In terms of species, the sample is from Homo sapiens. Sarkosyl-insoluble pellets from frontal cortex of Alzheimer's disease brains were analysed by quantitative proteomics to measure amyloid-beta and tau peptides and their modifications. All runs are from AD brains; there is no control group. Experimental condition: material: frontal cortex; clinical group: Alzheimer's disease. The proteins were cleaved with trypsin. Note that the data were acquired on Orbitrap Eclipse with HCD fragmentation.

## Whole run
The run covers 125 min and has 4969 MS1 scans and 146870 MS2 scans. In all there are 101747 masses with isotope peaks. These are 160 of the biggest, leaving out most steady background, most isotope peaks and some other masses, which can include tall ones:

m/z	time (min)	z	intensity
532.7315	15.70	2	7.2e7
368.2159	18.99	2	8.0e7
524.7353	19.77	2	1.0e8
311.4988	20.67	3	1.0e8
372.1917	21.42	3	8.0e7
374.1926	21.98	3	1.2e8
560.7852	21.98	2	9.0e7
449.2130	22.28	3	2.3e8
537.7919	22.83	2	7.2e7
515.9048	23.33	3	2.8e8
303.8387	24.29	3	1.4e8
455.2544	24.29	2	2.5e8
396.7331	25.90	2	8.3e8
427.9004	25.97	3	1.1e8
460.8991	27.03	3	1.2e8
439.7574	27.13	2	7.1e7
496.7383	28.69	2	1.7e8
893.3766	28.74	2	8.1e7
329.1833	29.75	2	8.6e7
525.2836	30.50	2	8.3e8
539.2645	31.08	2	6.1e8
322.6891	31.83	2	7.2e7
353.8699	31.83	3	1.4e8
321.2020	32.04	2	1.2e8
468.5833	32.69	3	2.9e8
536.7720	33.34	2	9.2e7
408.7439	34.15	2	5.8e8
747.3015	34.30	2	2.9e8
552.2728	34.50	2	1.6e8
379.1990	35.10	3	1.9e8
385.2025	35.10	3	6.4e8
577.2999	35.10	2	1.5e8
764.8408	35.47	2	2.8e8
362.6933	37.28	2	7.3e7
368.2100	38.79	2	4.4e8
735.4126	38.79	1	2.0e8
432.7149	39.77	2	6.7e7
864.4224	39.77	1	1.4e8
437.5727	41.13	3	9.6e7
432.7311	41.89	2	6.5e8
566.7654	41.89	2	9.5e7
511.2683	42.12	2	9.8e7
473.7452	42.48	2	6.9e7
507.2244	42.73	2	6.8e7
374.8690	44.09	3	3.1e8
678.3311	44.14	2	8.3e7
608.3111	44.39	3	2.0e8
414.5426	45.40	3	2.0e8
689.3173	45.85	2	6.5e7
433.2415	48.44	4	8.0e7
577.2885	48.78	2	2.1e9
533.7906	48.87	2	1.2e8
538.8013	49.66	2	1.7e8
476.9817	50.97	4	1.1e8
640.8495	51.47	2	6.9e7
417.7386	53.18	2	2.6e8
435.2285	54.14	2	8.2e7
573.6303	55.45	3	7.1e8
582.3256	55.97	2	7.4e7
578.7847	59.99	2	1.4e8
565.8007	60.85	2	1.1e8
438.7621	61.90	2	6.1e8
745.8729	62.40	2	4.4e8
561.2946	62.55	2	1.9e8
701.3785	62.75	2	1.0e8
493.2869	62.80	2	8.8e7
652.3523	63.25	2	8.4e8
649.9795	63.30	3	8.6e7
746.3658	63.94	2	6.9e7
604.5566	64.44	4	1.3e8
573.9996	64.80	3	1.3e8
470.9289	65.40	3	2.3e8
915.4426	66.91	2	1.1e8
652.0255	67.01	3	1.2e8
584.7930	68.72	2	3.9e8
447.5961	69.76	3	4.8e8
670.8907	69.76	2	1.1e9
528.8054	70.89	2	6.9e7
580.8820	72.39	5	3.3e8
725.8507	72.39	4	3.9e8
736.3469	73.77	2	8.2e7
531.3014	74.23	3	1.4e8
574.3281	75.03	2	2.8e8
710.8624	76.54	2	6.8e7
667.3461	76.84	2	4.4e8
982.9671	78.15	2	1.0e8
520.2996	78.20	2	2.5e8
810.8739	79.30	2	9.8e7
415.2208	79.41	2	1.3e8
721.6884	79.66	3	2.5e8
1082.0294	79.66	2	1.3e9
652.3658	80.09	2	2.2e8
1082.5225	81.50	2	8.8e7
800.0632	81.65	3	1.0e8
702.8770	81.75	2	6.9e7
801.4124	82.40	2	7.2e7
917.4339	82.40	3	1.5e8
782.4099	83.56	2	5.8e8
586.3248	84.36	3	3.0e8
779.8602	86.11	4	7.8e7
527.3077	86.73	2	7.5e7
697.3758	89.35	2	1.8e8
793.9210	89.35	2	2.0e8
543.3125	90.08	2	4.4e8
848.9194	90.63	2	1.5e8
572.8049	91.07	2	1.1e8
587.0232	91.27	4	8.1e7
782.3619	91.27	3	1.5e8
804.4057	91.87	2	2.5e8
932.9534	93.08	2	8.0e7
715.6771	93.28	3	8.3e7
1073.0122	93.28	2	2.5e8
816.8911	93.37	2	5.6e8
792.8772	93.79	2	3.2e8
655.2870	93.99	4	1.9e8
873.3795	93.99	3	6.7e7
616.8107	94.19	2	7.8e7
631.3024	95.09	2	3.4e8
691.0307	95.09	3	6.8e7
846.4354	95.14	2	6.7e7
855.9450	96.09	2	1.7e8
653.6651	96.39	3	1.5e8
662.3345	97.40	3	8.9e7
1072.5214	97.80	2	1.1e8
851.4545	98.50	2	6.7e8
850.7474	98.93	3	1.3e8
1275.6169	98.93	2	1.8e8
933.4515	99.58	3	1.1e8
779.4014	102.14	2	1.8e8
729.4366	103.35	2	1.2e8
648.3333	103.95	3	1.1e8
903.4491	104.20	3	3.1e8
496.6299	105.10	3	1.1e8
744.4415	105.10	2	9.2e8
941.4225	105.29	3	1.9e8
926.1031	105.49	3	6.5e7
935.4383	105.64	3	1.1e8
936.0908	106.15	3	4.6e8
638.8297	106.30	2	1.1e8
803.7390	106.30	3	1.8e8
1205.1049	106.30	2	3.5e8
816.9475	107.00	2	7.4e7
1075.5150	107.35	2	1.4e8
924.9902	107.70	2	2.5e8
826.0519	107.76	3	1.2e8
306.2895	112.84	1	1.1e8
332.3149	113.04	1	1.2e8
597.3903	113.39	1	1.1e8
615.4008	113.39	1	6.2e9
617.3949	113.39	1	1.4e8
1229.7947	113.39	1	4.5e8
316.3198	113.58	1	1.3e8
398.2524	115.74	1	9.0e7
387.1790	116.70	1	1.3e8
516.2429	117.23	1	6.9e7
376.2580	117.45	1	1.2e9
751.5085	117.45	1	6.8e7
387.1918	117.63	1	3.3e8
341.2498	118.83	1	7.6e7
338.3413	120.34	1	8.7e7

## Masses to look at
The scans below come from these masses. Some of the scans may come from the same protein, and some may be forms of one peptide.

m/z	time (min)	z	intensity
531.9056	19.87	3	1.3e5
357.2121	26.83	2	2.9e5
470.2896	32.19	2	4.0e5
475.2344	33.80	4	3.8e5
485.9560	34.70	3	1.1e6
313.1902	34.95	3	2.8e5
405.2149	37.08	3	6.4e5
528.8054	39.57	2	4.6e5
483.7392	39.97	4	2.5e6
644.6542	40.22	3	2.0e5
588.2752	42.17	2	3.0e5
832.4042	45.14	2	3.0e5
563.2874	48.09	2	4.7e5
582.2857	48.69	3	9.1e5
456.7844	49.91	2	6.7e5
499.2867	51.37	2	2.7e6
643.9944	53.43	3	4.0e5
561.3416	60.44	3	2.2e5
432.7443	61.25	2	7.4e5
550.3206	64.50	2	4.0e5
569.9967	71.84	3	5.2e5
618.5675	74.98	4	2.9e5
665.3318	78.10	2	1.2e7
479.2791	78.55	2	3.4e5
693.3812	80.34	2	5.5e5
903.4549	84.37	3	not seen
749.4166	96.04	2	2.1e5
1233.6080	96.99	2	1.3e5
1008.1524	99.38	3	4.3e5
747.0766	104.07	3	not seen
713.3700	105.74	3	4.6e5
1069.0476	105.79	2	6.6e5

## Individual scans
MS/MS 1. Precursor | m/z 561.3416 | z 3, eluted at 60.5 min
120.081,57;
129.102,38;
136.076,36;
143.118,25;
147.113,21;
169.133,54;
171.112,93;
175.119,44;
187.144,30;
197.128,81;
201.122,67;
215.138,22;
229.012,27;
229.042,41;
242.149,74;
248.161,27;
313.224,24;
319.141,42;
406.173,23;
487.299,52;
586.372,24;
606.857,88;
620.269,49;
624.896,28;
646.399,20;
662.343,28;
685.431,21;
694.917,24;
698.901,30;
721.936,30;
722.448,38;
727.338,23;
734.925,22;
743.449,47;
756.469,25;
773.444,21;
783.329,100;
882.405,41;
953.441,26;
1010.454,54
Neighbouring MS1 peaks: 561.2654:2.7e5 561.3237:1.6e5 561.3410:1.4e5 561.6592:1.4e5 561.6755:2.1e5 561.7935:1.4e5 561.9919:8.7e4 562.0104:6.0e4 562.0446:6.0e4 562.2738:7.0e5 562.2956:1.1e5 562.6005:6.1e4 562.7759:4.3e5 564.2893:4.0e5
Leading candidate: VPPPPPIAR[Deamidated]AVVPSKR, leaning
Source protein: Heterogeneous nuclear ribonucleoproteins C1/C2 (HNRNPC, P07910), if the peptide is right
Fragment matches:
169.133 a2
175.119 y1
197.128 b2
487.299 y4
586.372 y5
646.399 y12 2+
685.431 y6
694.917 y13 2+
734.925 y14-NH3 2+
743.449 y14 2+
756.469 y7

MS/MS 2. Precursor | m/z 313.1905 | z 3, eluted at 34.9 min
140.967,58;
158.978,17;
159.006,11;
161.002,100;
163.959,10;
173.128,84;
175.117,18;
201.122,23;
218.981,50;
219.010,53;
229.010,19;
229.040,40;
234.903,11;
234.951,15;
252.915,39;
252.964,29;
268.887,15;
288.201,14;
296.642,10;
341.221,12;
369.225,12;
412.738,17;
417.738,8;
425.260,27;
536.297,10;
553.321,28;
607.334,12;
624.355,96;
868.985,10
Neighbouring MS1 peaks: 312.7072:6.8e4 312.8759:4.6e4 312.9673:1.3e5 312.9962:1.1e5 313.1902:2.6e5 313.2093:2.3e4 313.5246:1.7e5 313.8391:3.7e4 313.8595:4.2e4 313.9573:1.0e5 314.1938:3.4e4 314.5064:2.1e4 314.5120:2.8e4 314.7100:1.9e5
Leading candidate: LSLAQHLR, confident
Source protein: DNA-directed RNA polymerase, mitochondrial (POLRMT, O00411)
Fragment matches:
173.128 a2
175.117 y1
201.122 b2
288.201 y2
369.225 y6 2+
412.738 y7 2+
425.260 y3
536.297 y4-NH3
553.321 y4
607.334 y5-NH3
624.355 y5

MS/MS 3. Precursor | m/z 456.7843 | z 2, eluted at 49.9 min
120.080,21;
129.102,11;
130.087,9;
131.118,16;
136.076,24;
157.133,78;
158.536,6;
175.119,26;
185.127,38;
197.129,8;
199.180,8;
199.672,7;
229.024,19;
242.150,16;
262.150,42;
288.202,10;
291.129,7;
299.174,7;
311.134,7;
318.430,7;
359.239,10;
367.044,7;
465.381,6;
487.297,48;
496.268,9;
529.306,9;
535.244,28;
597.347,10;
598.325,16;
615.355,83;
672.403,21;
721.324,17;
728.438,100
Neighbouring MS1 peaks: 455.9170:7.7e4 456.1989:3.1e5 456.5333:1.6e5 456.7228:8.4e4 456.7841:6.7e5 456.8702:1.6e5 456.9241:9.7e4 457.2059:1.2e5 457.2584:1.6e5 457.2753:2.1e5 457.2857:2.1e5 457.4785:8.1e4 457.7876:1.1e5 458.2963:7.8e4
Leading candidate: ALLQQALR, confident
Source protein: Spectrin beta chain, non-erythrocytic 4 (SPTBN4, Q9H254)
Fragment matches:
157.133 a2
175.119 y1
185.127 b2
242.150 LQ internal
288.202 y2
359.239 y3
487.297 y4
598.325 y5-NH3
615.355 y5
728.438 y6

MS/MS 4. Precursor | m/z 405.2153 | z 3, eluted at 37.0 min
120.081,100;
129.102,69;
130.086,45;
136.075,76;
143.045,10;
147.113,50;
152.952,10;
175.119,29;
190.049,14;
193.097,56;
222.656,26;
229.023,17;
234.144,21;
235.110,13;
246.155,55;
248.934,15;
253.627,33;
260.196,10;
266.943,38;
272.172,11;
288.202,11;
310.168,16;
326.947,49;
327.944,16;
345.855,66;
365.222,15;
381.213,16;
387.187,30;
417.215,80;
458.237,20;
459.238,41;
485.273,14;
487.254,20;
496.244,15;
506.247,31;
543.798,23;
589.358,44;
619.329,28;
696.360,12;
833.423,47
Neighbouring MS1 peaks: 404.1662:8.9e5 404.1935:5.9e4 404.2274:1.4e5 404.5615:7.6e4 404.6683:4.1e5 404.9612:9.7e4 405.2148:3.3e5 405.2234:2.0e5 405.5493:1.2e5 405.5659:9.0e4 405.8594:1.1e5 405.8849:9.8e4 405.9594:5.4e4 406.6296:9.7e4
Leading candidate: HRPDLVDFSK, confident
Source protein: Spectrin beta chain, non-erythrocytic 4 (SPTBN4, Q9H254)
Fragment matches:
120.081 imm F
129.102 y1-H2O
130.086 y1-NH3
147.113 y1
234.144 y2
253.627 b4 2+
310.168 b5 2+
381.213 y3
417.215 b7 2+
496.244 y4
506.247 b4
619.329 b5
833.423 b7

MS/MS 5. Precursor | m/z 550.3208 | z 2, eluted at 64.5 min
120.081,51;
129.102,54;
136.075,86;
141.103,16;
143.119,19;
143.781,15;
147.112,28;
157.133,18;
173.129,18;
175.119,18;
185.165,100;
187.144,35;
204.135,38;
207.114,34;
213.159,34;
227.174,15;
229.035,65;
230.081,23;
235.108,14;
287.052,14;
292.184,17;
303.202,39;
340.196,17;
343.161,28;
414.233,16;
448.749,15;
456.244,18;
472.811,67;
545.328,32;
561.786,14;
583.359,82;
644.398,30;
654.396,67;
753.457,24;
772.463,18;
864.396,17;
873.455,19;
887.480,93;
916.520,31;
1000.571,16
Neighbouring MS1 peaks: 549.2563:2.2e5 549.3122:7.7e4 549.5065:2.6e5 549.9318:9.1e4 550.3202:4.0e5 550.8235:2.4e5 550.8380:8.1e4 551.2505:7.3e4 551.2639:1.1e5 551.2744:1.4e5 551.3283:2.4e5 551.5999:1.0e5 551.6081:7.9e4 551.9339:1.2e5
Leading candidate: VLDQVLEVGK, confident
Source protein: Spectrin beta chain, non-erythrocytic 4 (SPTBN4, Q9H254)
Fragment matches:
129.102 y1-H2O
147.112 y1
185.165 a2
204.135 y2
213.159 b2
303.202 y3
343.161 DQV internal
414.233 y4-H2O
456.244 b4
545.328 y5
644.398 y6
887.480 y8
1000.571 y9

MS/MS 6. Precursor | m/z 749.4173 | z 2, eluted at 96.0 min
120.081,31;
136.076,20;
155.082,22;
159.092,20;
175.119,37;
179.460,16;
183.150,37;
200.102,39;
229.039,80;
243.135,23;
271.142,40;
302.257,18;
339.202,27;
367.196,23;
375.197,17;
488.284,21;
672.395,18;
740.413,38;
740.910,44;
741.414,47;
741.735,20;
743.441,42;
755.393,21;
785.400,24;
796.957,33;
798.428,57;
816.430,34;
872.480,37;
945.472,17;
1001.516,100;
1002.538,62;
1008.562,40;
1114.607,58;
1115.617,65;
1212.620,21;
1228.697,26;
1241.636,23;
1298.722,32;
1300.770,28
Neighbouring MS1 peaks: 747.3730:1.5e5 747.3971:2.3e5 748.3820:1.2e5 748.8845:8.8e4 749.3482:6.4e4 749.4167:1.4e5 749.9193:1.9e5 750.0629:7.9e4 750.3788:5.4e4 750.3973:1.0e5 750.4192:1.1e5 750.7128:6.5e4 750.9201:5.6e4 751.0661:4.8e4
Leading candidate: QAALLEEAALLAER, confident
Source protein: Spectrin beta chain, non-erythrocytic 4 (SPTBN4, Q9H254)
Fragment matches:
175.119 y1
200.102 b2
243.135 LE internal
271.142 b3
367.196 b4-NH3
375.197 y3
488.284 y4
672.395 y6
740.413 prec-H2O 2+
740.910 prec-NH3 2+
741.414 prec-NH3 2+ isotope
743.441 y7
755.393 b7
872.480 y8
1001.516 y9
1114.607 y10
1115.617 y10 isotope
1298.722 y12

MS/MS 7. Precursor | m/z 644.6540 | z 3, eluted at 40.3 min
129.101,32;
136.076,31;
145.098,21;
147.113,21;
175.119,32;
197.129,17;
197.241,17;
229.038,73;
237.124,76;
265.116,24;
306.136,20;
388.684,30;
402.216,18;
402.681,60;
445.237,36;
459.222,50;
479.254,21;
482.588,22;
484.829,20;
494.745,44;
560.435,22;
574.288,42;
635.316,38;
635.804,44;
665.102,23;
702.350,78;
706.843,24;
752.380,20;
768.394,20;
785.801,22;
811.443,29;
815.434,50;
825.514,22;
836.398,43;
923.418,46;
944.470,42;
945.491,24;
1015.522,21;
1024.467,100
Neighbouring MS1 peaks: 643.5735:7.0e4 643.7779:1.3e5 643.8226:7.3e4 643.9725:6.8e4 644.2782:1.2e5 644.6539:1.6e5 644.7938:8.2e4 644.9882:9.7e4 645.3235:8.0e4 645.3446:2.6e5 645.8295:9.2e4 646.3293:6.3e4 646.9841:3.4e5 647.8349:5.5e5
Leading candidate: VNHVHGC[Carbamidomethyl]LAELQEQAAR, fairly confident
Source protein: Spectrin beta chain, non-erythrocytic 4 (SPTBN4, Q9H254)
Fragment matches:
175.119 y1
402.681 b7 2+
459.222 b8 2+
494.745 b9 2+
574.288 y5
635.804 y11-H2O 2+
702.350 y6
815.434 y7
944.470 y8
1015.522 y9

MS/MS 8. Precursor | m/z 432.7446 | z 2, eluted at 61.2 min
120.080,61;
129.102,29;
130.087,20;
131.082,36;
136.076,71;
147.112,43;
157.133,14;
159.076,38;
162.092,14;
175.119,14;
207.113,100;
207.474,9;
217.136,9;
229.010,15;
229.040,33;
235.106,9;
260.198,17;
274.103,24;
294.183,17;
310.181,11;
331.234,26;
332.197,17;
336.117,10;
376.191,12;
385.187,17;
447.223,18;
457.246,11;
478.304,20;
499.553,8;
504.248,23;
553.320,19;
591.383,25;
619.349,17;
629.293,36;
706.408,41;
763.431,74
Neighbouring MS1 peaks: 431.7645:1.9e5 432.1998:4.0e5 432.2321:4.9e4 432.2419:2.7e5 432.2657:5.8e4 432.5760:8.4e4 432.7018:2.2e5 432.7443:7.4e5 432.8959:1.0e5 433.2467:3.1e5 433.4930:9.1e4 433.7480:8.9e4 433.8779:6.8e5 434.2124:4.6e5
Leading candidate: TGDLFAIK, confident
Source protein: Serine/threonine-protein kinase TBK1 (TBK1, Q9UHD2)
Fragment matches:
120.080 imm F
129.102 y1-H2O
130.087 y1-NH3
131.082 a2
147.112 y1
159.076 b2
260.198 y2
274.103 b3
331.234 y3
332.197 LFA internal
447.223 DLFA internal
478.304 y4
591.383 y5
706.408 y6
763.431 y7

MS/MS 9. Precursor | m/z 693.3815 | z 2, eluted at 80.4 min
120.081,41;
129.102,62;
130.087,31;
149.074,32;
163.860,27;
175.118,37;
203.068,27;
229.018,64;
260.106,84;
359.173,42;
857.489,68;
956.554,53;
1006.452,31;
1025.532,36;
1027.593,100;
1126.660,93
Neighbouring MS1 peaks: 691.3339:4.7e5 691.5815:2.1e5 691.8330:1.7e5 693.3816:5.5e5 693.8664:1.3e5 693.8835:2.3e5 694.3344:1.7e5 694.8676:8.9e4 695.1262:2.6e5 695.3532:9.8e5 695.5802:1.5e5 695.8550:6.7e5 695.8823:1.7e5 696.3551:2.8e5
Leading candidate: MQVAVQAAEGLLR, fairly confident
Source protein: Spectrin beta chain, non-erythrocytic 4 (SPTBN4, Q9H254)
Fragment matches:
175.118 y1
260.106 b2
359.173 b3
857.489 y8
956.554 y9
1027.593 y10
1126.660 y11

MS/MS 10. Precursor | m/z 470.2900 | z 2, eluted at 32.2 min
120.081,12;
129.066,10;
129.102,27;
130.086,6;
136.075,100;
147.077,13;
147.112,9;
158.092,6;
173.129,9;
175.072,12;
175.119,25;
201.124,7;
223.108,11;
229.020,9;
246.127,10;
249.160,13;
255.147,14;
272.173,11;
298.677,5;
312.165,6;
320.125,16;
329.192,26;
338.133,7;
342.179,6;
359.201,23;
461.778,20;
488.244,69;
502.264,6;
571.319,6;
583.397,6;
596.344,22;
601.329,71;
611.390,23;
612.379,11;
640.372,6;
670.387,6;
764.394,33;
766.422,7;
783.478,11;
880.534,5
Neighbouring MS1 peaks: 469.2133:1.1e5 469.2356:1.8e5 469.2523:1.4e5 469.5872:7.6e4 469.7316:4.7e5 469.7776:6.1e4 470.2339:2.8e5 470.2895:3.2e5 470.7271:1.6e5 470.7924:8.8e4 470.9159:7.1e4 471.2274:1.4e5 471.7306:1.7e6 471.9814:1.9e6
Leading candidate: RLVLEPGR, confident
Source protein: Serine/threonine-protein kinase TBK1 (TBK1, Q9UHD2)
Fragment matches:
158.092 y1-NH3
175.119 y1
312.165 y3-NH3
329.192 y3
461.778 prec-NH3 2+
571.319 y5
611.390 b5
670.387 y6
783.478 y7
Apparently also in the isolation window: SSYLESPR (2+), giving b2 175.072, y2 272.173, b3 338.133, y3 359.201, y4 488.244, y5 601.329, y6 764.394

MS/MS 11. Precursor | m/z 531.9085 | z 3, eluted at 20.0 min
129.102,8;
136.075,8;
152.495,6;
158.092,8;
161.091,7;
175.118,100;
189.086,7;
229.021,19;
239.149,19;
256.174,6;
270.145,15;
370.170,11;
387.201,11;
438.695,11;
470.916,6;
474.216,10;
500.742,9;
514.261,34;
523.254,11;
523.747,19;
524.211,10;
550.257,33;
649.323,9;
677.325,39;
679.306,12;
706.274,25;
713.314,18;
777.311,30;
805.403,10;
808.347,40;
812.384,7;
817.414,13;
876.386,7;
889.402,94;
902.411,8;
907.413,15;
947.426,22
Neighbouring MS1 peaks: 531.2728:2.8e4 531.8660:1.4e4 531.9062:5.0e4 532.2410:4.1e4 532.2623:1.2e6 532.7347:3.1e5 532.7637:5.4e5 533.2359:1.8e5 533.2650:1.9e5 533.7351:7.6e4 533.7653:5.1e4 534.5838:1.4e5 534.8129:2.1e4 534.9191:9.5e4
Leading candidate: [Acetyl]-MEAAFGQVAGSAC[Carbamidomethyl]PR, fairly confident
Source protein: Isoform 4 of Calcium/calmodulin-dependent protein kinase type 1B (PNCK, Q6P2M8-5)
Fragment matches:
158.092 y1-NH3
175.118 y1
777.311 b7
876.386 b8
947.426 b9

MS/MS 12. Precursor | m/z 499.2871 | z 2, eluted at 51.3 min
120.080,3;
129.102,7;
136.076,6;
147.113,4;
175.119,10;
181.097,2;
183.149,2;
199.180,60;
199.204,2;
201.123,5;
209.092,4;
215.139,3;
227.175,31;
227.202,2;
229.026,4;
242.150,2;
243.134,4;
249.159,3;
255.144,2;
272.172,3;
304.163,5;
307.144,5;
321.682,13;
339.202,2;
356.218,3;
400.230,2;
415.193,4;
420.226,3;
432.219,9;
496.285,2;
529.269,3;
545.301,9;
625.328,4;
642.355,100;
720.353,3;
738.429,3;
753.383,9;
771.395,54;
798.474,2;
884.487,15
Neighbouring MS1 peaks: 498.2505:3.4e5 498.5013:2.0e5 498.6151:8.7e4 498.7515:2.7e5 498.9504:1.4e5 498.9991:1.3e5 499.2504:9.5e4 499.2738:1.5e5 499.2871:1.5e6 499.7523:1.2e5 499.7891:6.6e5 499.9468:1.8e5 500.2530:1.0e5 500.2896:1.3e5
Leading candidate: LLEPLQER, confident
Source protein: Spectrin beta chain, non-erythrocytic 4 (SPTBN4, Q9H254)
Fragment matches:
175.119 y1
199.180 a2
215.139 LE-CO internal
227.175 b2
242.150 LQ internal
243.134 LE internal
304.163 y2
321.682 y5 2+
339.202 PLQ internal
356.218 b3
415.193 y3-NH3
432.219 y3
545.301 y4
625.328 y5-NH3
642.355 y5
753.383 y6-H2O
771.395 y6
884.487 y7

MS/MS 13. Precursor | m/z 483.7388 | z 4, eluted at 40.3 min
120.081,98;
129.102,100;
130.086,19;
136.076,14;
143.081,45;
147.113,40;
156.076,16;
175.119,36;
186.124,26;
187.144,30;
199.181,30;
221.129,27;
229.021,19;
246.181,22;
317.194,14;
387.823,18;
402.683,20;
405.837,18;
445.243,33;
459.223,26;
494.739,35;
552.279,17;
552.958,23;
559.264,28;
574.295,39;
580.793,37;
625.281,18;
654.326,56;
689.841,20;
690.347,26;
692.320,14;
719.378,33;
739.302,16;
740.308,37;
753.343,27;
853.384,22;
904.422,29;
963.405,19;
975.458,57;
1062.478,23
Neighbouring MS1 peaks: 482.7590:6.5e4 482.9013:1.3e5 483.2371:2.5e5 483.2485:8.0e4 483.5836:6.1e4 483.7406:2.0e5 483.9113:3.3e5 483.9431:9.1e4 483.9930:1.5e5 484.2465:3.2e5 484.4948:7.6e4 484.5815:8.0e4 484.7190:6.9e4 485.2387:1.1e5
The same neutral mass as scan 7, at another charge and at about the same time. Recurring here: scan 7's b7 2+, b8 2+, b9 2+, y1 and y5.
Leading candidate: VNHVHGC[Carbamidomethyl]LAELQEQAAR, fairly confident
Source protein: Spectrin beta chain, non-erythrocytic 4 (SPTBN4, Q9H254)
Fragment matches:
175.119 y1
186.124 a2
317.194 y3
402.683 b7 2+
445.243 y4
459.223 b8 2+
494.739 b9 2+
559.264 b10 2+
574.295 y5

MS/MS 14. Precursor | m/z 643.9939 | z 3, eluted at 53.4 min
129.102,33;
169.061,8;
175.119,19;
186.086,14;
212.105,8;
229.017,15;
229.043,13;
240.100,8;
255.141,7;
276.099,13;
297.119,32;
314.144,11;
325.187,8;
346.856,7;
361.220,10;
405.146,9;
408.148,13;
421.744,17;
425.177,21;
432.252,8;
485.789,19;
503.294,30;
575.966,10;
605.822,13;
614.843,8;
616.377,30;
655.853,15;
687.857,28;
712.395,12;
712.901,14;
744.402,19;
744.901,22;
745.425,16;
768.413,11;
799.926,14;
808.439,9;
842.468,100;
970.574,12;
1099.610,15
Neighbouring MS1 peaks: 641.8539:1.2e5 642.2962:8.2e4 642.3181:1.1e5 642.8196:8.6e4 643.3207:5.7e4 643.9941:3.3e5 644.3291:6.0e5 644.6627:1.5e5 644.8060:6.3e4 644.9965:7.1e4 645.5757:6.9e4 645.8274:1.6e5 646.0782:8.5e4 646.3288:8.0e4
Leading candidate: EGQQLM[Oxidation]QEKPELAASVR, confident
Source protein: Spectrin beta chain, non-erythrocytic 4 (SPTBN4, Q9H254)
Fragment matches:
169.061 b2-H2O
175.119 y1
186.086 GQ internal
276.099 M[Oxidation]Q internal
297.119 b3-H2O
314.144 GQQ internal
361.220 y3
405.146 M[Oxidation]QE internal
421.744 y8 2+
425.177 b4-H2O
432.252 y4
485.789 y9 2+
503.294 y5
605.822 y11-NH3 2+
616.377 y6
655.853 y12-CH4SO 2+
687.857 y12 2+
744.402 y13 2+
744.901 y13 2+ isotope
745.425 y7
799.926 y14-NH3 2+
808.439 y14 2+
842.468 y8
970.574 y9
1099.610 y10

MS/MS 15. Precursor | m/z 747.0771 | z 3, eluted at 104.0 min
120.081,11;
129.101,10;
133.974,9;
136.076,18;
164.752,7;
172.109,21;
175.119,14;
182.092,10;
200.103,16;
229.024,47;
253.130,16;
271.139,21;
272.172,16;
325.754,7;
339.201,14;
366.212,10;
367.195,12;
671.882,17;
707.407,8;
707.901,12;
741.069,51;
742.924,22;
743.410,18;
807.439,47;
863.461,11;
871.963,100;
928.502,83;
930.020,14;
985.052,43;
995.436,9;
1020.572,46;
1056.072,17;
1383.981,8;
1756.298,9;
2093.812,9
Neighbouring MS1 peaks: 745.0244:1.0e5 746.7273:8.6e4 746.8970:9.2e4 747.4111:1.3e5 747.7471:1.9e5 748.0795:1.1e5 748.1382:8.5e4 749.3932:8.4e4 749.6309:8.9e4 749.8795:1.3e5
Against scan 6, this peptide measures about 741.39 Da heavier. Shared peaks include that scan's b2, b3 and y1.
Leading candidate: QAALLEEAALLAERFPAQAAR, confident
Source protein: Spectrin beta chain, non-erythrocytic 4 (SPTBN4, Q9H254)
Fragment matches:
120.081 imm F
172.109 a2
175.119 y1
182.092 b2-H2O
200.103 b2
253.130 b3-H2O
271.139 b3
366.212 b4-H2O
367.195 b4-NH3
671.882 y12 2+
707.407 y13 2+
741.069 prec-H2O 3+
742.924 y14 2+
807.439 y15 2+
863.461 y16-NH3 2+
871.963 y16 2+
928.502 y17 2+
985.052 y18 2+
1020.572 y19 2+
1056.072 y20 2+

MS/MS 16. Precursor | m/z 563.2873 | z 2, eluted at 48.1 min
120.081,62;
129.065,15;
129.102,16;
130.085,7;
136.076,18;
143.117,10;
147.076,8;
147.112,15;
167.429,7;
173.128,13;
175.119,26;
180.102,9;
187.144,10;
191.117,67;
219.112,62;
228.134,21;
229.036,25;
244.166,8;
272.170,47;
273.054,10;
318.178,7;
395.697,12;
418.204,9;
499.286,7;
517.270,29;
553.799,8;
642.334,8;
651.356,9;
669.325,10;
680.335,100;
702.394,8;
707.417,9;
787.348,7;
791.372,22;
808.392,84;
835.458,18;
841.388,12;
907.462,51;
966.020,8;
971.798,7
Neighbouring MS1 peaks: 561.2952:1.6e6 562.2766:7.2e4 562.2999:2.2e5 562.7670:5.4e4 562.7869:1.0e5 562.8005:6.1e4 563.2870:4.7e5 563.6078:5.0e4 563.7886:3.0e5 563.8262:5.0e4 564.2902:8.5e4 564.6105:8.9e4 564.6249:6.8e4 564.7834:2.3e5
Leading candidate: AFVQYVNER, confident
Source protein: Heterogeneous nuclear ribonucleoproteins C1/C2 (HNRNPC, P07910)
Fragment matches:
120.081 imm F
136.076 imm Y
175.119 y1
191.117 a2
219.112 b2
228.134 VQ internal
318.178 b3
395.697 y6-H2O 2+
418.204 y3
517.270 y4
680.335 y5
791.372 y6-NH3
808.392 y6
907.462 y7

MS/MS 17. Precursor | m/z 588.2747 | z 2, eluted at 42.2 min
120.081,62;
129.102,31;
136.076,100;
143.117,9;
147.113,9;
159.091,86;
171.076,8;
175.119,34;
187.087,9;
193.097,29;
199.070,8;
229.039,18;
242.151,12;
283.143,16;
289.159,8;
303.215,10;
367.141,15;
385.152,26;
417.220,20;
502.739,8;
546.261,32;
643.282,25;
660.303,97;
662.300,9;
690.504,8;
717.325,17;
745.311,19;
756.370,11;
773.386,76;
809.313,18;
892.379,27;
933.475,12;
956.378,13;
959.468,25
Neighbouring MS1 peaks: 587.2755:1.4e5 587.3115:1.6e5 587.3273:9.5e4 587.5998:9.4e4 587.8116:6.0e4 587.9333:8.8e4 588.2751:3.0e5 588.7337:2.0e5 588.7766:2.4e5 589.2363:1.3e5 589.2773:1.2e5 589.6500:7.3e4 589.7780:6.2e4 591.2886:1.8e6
Leading candidate: ESWLNENQR, confident
Source protein: Spectrin beta chain, non-erythrocytic 4 (SPTBN4, Q9H254)
Fragment matches:
159.091 imm W
175.119 y1
199.070 b2-H2O
385.152 b3-H2O
417.220 y3
546.261 y4
643.282 y5-NH3
660.303 y5
756.370 y6-NH3
773.386 y6
959.468 y7

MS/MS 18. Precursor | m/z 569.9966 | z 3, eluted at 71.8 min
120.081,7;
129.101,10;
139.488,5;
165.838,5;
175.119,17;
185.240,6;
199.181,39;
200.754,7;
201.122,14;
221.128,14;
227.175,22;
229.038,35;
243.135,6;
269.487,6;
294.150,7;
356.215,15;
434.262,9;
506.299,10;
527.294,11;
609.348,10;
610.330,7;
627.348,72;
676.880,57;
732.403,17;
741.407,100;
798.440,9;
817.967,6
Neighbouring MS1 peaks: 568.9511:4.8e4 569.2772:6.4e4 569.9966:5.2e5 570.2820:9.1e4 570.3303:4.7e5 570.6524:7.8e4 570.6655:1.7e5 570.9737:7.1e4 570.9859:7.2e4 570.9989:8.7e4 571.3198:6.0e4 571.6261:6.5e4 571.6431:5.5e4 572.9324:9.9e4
Leading candidate: LLEVLSGEQLPRPTR, fairly confident
Source protein: Spectrin beta chain, non-erythrocytic 4 (SPTBN4, Q9H254)
Fragment matches:
175.119 y1
199.181 a2
201.122 LS internal
227.175 b2
243.135 LE internal
356.215 b3
434.262 y7 2+
527.294 y9 2+
609.348 y5-NH3
627.348 y11 2+
676.880 y12 2+
732.403 y13-H2O 2+
741.407 y13 2+

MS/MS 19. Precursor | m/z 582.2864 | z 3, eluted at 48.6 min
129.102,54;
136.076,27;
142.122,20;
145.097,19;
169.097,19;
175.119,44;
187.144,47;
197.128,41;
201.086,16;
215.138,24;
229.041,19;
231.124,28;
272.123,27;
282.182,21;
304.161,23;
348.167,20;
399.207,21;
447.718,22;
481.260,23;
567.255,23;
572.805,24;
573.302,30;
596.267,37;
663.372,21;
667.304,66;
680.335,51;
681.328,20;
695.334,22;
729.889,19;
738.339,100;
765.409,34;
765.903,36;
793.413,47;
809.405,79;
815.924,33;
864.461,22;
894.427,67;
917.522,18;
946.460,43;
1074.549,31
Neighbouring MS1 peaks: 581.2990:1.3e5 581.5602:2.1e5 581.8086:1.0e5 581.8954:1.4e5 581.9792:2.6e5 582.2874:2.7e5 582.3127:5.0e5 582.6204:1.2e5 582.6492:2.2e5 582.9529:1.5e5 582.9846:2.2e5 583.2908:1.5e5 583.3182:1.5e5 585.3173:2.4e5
Leading candidate: KHEAIEADIAAYEER, fairly confident
Source protein: Spectrin beta chain, non-erythrocytic 4 (SPTBN4, Q9H254)
Fragment matches:
136.076 imm Y
175.119 y1
304.161 y2
447.718 b8 2+
596.267 y4
667.304 y5
738.339 y6
894.427 b8

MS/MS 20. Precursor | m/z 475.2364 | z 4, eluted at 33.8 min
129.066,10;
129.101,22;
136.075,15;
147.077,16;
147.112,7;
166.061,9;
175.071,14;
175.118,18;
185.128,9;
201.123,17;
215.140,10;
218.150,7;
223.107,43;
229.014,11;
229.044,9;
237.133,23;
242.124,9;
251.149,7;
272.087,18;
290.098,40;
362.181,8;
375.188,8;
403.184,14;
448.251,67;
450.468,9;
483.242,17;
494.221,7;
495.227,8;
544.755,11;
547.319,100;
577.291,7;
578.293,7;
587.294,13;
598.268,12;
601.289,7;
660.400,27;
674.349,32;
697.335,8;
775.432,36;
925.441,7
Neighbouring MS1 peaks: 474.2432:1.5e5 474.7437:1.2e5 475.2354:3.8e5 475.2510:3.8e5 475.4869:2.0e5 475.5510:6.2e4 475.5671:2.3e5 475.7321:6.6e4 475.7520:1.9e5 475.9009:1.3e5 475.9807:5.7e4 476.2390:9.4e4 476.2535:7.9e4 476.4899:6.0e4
Leading candidate: VHLENVGSHDIVDGNHR, fairly confident
Source protein: Spectrin beta chain, non-erythrocytic 4 (SPTBN4, Q9H254)
Fragment matches:
175.118 y1
237.133 b2
242.124 y4 2+
450.468 y16 4+
483.242 y4
544.755 b10 2+
598.268 y5
697.335 y6
925.441 y8
Apparently also in the isolation window: SSDIVSSVR (2+), giving b2 175.071, b3 290.098, y4 448.251, y5 547.319, y6 660.400, y7 775.432

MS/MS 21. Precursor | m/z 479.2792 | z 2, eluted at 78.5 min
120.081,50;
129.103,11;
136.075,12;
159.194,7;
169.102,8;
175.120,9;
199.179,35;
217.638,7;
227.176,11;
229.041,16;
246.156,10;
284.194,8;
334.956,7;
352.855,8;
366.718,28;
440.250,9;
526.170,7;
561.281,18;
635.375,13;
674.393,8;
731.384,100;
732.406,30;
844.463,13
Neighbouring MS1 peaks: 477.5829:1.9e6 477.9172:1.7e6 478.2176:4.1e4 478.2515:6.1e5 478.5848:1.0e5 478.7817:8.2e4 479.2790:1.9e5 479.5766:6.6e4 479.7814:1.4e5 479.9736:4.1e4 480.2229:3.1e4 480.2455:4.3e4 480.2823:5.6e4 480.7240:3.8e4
Leading candidate: LLGLWEAR, confident
Source protein: Spectrin beta chain, non-erythrocytic 4 (SPTBN4, Q9H254)
Fragment matches:
175.120 y1
199.179 a2
227.176 b2
246.156 y2
284.194 b3
561.281 y4
731.384 y6
844.463 y7

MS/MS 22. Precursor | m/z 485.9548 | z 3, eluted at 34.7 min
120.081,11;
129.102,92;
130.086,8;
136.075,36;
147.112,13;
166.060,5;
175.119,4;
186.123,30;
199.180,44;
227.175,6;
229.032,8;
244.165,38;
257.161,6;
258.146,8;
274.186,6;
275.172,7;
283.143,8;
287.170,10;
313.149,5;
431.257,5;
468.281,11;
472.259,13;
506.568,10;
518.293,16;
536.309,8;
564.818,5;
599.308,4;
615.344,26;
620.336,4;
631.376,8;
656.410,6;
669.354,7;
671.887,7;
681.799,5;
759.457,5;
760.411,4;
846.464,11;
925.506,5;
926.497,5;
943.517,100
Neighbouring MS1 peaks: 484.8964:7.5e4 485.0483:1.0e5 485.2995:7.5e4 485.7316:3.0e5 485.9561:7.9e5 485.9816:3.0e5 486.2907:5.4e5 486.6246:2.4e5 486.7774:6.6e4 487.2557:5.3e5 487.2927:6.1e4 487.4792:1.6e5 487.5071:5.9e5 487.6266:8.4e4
Leading candidate: IITGKPSGAISGVQK, confident
Source protein: Serine/threonine-protein kinase TBK1 (TBK1, Q9UHD2)
Fragment matches:
129.102 y1-H2O
130.086 y1-NH3
147.112 y1
186.123 GK internal
199.180 a2
227.175 b2
257.161 y2-H2O
258.146 y2-NH3
275.172 y2
287.170 TGK internal
313.149 PSGA internal
431.257 y4
472.259 y10 2+
518.293 y5
536.309 y11 2+
564.818 y12 2+
615.344 y13 2+
631.376 y6
671.887 y14 2+
846.464 y9
925.506 y10-H2O
926.497 y10-NH3
943.517 y10

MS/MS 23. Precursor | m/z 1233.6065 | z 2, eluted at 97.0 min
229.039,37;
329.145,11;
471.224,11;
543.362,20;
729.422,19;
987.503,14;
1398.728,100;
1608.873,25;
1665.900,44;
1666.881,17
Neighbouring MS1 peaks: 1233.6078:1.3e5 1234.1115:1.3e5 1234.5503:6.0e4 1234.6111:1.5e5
Leading candidate: AQEAAGGSEGPLPNSLEEADALLAR, fairly confident
Source protein: Spectrin beta chain, non-erythrocytic 4 (SPTBN4, Q9H254)
Fragment matches:
329.145 b3
471.224 b5
543.362 y5
729.422 y7
987.503 y9
1398.728 y13
1608.873 y15
1665.900 y16

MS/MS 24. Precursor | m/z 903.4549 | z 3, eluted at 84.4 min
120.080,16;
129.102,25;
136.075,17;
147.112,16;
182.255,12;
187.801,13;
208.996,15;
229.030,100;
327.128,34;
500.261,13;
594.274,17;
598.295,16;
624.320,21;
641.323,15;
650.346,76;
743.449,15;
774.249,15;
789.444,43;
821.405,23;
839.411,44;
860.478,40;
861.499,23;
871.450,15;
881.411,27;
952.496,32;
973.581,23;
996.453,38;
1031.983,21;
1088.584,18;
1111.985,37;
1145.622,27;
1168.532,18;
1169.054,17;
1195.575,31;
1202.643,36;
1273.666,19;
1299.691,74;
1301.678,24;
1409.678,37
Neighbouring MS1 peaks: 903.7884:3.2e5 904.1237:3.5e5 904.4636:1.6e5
Leading candidate: LLHMESQLQDVDPGGDLATVNSQLK, confident
Source protein: Spectrin beta chain, non-erythrocytic 4 (SPTBN4, Q9H254)
Fragment matches:
129.102 y1-H2O
147.112 y1
598.295 b10 2+
624.320 b5
650.346 y13 2+
789.444 y7
821.405 b7-H2O
839.411 b7
860.478 y8
952.496 b8
973.581 y9
1088.584 y10
1145.622 y11
1195.575 b10
1202.643 y12
1299.691 y13
1409.678 b12

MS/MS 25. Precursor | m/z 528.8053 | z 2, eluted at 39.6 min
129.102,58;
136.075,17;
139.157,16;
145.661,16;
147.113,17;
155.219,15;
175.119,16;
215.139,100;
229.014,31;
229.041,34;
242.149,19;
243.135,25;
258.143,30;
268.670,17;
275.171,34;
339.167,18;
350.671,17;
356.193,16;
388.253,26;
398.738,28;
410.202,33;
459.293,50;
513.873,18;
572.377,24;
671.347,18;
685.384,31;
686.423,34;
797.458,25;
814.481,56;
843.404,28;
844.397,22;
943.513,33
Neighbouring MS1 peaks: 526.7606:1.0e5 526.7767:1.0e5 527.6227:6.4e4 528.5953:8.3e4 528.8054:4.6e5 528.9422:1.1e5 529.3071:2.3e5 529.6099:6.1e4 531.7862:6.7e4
Leading candidate: LEQNLALQK, confident
Source protein: Spectrin beta chain, non-erythrocytic 4 (SPTBN4, Q9H254)
Fragment matches:
129.102 y1-H2O
147.113 y1
215.139 a2
242.149 LQ internal
243.135 b2
258.143 y2-NH3
275.171 y2
356.193 QNL internal
388.253 y3
459.293 y4
572.377 y5
686.423 y6
797.458 y7-NH3
814.481 y7
943.513 y8

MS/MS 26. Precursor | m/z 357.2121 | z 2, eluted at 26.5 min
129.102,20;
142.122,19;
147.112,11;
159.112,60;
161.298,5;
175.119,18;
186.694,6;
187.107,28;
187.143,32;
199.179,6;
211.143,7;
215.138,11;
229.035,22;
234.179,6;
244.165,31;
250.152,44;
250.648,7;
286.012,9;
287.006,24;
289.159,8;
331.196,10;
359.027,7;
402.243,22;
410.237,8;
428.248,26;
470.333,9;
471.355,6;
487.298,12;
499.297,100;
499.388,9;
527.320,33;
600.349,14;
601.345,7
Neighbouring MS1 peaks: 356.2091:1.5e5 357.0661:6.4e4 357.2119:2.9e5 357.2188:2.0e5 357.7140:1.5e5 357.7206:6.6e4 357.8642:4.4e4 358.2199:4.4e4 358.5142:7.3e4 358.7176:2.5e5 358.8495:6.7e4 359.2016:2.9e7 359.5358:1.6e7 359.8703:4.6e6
Leading candidate: TLAPSPK, confident
Source protein: Mitotic checkpoint serine/threonine-protein kinase BUB1 (BUB1, O43683)
Fragment matches:
129.102 y1-H2O
147.112 y1
187.143 a2
215.138 b2
244.165 y2
331.196 y3
410.237 y4-H2O
428.248 y4

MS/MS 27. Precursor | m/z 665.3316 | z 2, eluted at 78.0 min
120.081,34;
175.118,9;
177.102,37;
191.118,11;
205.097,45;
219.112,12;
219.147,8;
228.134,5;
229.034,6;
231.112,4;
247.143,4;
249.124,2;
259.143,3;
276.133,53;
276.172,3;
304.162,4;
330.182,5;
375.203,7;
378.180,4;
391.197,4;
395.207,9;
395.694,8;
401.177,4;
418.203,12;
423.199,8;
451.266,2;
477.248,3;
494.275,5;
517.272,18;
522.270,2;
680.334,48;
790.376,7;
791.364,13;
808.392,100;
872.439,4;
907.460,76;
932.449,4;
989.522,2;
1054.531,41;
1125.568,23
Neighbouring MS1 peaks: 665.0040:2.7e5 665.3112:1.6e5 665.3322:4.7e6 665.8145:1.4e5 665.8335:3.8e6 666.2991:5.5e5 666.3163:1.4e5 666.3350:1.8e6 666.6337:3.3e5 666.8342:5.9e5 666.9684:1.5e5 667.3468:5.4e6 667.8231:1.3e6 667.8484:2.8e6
Compared with scan 16, this peptide measures about 204.09 Da heavier. The peaks in common include that scan's y1, y3, y4, y5, y6 and y7. Moved by the same mass: scan 16's b2 to 423.199 (b4 here), b3 to 522.270 (b5 here).
Leading candidate: GFAFVQYVNER, confident
Source protein: Heterogeneous nuclear ribonucleoproteins C1/C2 (HNRNPC, P07910)
Fragment matches:
120.081 imm F
175.118 y1
177.102 a2
191.118 FA-CO internal
205.097 b2
219.112 FA internal
219.147 FV-CO internal
228.134 VQ internal
247.143 FV internal
276.133 b3
304.162 y2
375.203 FVQ internal
391.197 VQY internal
395.207 a4
395.694 y6-H2O 2+
401.177 y3-NH3
418.203 y3
423.199 b4
494.275 a5
517.272 y4
522.270 b5
680.334 y5
790.376 y6-H2O
791.364 y6-NH3
808.392 y6
907.460 y7
1054.531 y8
1125.568 y9

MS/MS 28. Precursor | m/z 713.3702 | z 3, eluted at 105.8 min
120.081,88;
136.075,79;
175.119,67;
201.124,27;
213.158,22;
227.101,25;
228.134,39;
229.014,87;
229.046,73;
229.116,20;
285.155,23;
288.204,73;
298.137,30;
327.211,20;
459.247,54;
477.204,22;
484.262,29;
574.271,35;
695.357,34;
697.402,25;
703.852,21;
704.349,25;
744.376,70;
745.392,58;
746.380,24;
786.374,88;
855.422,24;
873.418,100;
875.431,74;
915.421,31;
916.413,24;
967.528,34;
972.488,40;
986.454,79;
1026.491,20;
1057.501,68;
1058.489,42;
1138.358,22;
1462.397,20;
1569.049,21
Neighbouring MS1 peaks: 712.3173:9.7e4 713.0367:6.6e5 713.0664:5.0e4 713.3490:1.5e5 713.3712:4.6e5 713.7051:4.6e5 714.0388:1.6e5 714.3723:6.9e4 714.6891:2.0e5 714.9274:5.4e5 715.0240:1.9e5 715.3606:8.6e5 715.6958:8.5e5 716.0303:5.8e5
Leading candidate: VQGVAELAQALAAEGYYDIR with an M+1 precursor, confident
Source protein: Spectrin beta chain, non-erythrocytic 4 (SPTBN4, Q9H254)
Fragment matches:
136.075 imm Y
175.119 y1
228.134 b2
285.155 b3
288.204 y2
697.402 b7
786.374 y6
915.421 y7
967.528 b10
986.454 y8
1057.501 y9

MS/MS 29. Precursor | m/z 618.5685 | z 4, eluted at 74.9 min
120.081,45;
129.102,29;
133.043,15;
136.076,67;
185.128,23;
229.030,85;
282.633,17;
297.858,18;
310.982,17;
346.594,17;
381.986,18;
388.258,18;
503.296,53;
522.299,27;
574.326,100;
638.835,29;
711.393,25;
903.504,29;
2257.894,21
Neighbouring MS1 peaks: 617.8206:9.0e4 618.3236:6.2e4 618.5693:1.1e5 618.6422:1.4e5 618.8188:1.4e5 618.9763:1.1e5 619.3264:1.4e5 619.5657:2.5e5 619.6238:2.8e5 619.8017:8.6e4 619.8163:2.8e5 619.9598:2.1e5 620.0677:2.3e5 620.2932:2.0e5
Leading candidate: KHLQLEQGVENYEESIAQLSR, tentative
Source protein: Spectrin beta chain, non-erythrocytic 4 (SPTBN4, Q9H254), if the peptide is right
Fragment matches:
136.076 imm Y
185.128 IA internal
503.296 y4
574.326 y5
638.835 b11 2+
903.504 y8

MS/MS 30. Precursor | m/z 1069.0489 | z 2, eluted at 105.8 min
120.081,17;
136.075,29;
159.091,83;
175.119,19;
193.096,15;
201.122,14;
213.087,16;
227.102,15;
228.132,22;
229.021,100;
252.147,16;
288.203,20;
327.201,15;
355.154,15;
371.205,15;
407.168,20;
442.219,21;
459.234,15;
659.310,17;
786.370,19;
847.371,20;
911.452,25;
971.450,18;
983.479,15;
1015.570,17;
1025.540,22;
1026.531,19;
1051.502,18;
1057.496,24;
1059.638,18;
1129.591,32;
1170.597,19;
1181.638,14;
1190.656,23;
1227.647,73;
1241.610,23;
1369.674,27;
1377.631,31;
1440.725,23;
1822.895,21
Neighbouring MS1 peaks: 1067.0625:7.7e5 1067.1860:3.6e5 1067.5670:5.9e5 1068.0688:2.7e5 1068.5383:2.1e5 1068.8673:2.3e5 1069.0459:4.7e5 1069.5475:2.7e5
Leading candidate: VQGVAELAQALAAEGYYDIR, fairly confident
Source protein: Spectrin beta chain, non-erythrocytic 4 (SPTBN4, Q9H254)
Fragment matches:
136.075 imm Y
175.119 y1
228.132 b2
288.203 y2
327.201 ALAA internal
786.370 y6
1057.496 y9
1170.597 y10
1241.610 y11
1369.674 y12
1440.725 y13

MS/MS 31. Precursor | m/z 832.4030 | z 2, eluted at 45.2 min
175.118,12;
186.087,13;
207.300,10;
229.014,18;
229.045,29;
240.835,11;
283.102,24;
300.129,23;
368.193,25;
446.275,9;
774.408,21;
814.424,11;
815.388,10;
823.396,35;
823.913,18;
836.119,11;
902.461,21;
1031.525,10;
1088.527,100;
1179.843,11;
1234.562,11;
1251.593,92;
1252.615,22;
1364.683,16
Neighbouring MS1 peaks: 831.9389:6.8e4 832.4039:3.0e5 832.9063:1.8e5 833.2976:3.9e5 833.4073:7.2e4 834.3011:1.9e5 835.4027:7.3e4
Leading candidate: QGNIYGEQAQEAVTR, confident
Source protein: Spectrin beta chain, non-erythrocytic 4 (SPTBN4, Q9H254)
Fragment matches:
175.118 y1
186.087 b2
283.102 b3-NH3
300.129 b3
446.275 y4
774.408 y7
823.396 prec-H2O 2+
902.461 y8
1031.525 y9
1088.527 y10
1234.562 y11-NH3
1251.593 y11
1364.683 y12

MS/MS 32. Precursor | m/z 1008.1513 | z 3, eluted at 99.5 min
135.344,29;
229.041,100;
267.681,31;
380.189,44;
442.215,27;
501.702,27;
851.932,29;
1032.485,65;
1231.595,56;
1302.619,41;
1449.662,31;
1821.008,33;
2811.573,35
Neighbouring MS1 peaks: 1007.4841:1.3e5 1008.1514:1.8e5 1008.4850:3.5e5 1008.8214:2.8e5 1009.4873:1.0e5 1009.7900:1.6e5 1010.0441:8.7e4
Leading candidate: LHQGAEELGAEWGALASAAQAC[Carbamidomethyl]GEAVAAAGR, tentative
Source protein: Spectrin beta chain, non-erythrocytic 4 (SPTBN4, Q9H254), if the peptide is right
Fragment matches:
1032.485 y11
1231.595 y13
1302.619 y14
1449.662 b14

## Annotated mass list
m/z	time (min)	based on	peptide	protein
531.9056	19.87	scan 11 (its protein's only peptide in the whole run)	[Acetyl]-MEAAFGQVAGSAC[Carbamidomethyl]PR	PNCK (rests on one peptide)
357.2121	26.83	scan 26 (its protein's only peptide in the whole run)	TLAPSPK	BUB1 (rests on one peptide)
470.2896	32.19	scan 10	RLVLEPGR	TBK1
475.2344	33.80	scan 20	VHLENVGSHDIVDGNHR	SPTBN4
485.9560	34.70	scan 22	IITGKPSGAISGVQK	TBK1
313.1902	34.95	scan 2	LSLAQHLR	POLRMT
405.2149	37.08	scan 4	HRPDLVDFSK	SPTBN4
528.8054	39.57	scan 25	LEQNLALQK	SPTBN4
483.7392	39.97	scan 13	VNHVHGC[Carbamidomethyl]LAELQEQAAR	SPTBN4
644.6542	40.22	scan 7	VNHVHGC[Carbamidomethyl]LAELQEQAAR	SPTBN4
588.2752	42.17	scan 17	ESWLNENQR	SPTBN4
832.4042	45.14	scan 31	QGNIYGEQAQEAVTR	SPTBN4
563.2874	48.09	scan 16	AFVQYVNER	HNRNPC
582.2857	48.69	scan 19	KHEAIEADIAAYEER	SPTBN4
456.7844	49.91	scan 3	ALLQQALR	SPTBN4
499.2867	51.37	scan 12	LLEPLQER	SPTBN4
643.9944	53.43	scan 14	EGQQLM[Oxidation]QEKPELAASVR	SPTBN4
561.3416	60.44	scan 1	VPPPPPIAR[Deamidated]AVVPSKR (uncertain)	HNRNPC, if the peptide is right
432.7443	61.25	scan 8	TGDLFAIK	TBK1
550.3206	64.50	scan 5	VLDQVLEVGK	SPTBN4
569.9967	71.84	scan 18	LLEVLSGEQLPRPTR	SPTBN4
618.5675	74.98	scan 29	KHLQLEQGVENYEESIAQLSR (uncertain)	SPTBN4, if the peptide is right
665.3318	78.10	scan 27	GFAFVQYVNER	HNRNPC
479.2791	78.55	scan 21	LLGLWEAR	SPTBN4
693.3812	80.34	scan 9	MQVAVQAAEGLLR	SPTBN4
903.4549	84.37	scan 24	LLHMESQLQDVDPGGDLATVNSQLK	SPTBN4
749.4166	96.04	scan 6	QAALLEEAALLAER	SPTBN4
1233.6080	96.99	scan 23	AQEAAGGSEGPLPNSLEEADALLAR	SPTBN4
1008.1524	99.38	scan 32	LHQGAEELGAEWGALASAAQAC[Carbamidomethyl]GEAVAAAGR (uncertain)	SPTBN4, if the peptide is right
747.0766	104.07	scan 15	QAALLEEAALLAERFPAQAAR	SPTBN4
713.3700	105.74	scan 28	VQGVAELAQALAAEGYYDIR with an M+1 precursor	SPTBN4
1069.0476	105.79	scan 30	VQGVAELAQALAAEGYYDIR	SPTBN4

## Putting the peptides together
- Scans 3, 4, 5, 6, 7, 9, 12, 13, 14, 15, 17, 18, 19, 20, 21, 23, 24, 25, 28, 30 and 31: 19 peptides of Spectrin beta chain, non-erythrocytic 4 (SPTBN4, Q9H254). These scans cover residues 98-112, 135-151, 222-231, 300-309, 442-450, 470-504, 531-539, 619-635, 713-720, 1038-1058, 1107-1131, 1184-1191, 1255-1282, 1366-1382, 1426-1450 and 1500-1507 of its 2564 residues. Scans 29 and 32 may belong here too.
- Scans 8, 10 and 22: 3 peptides of Serine/threonine-protein kinase TBK1 (TBK1, Q9UHD2). These scans cover residues 31-38, 237-251 and 358-365 of its 729 residues.
- Scans 16 and 27: 2 peptides of Heterogeneous nuclear ribonucleoproteins C1/C2 (HNRNPC, P07910). These scans cover residues 51-61 of its 306 residues. Scan 1 may belong here too.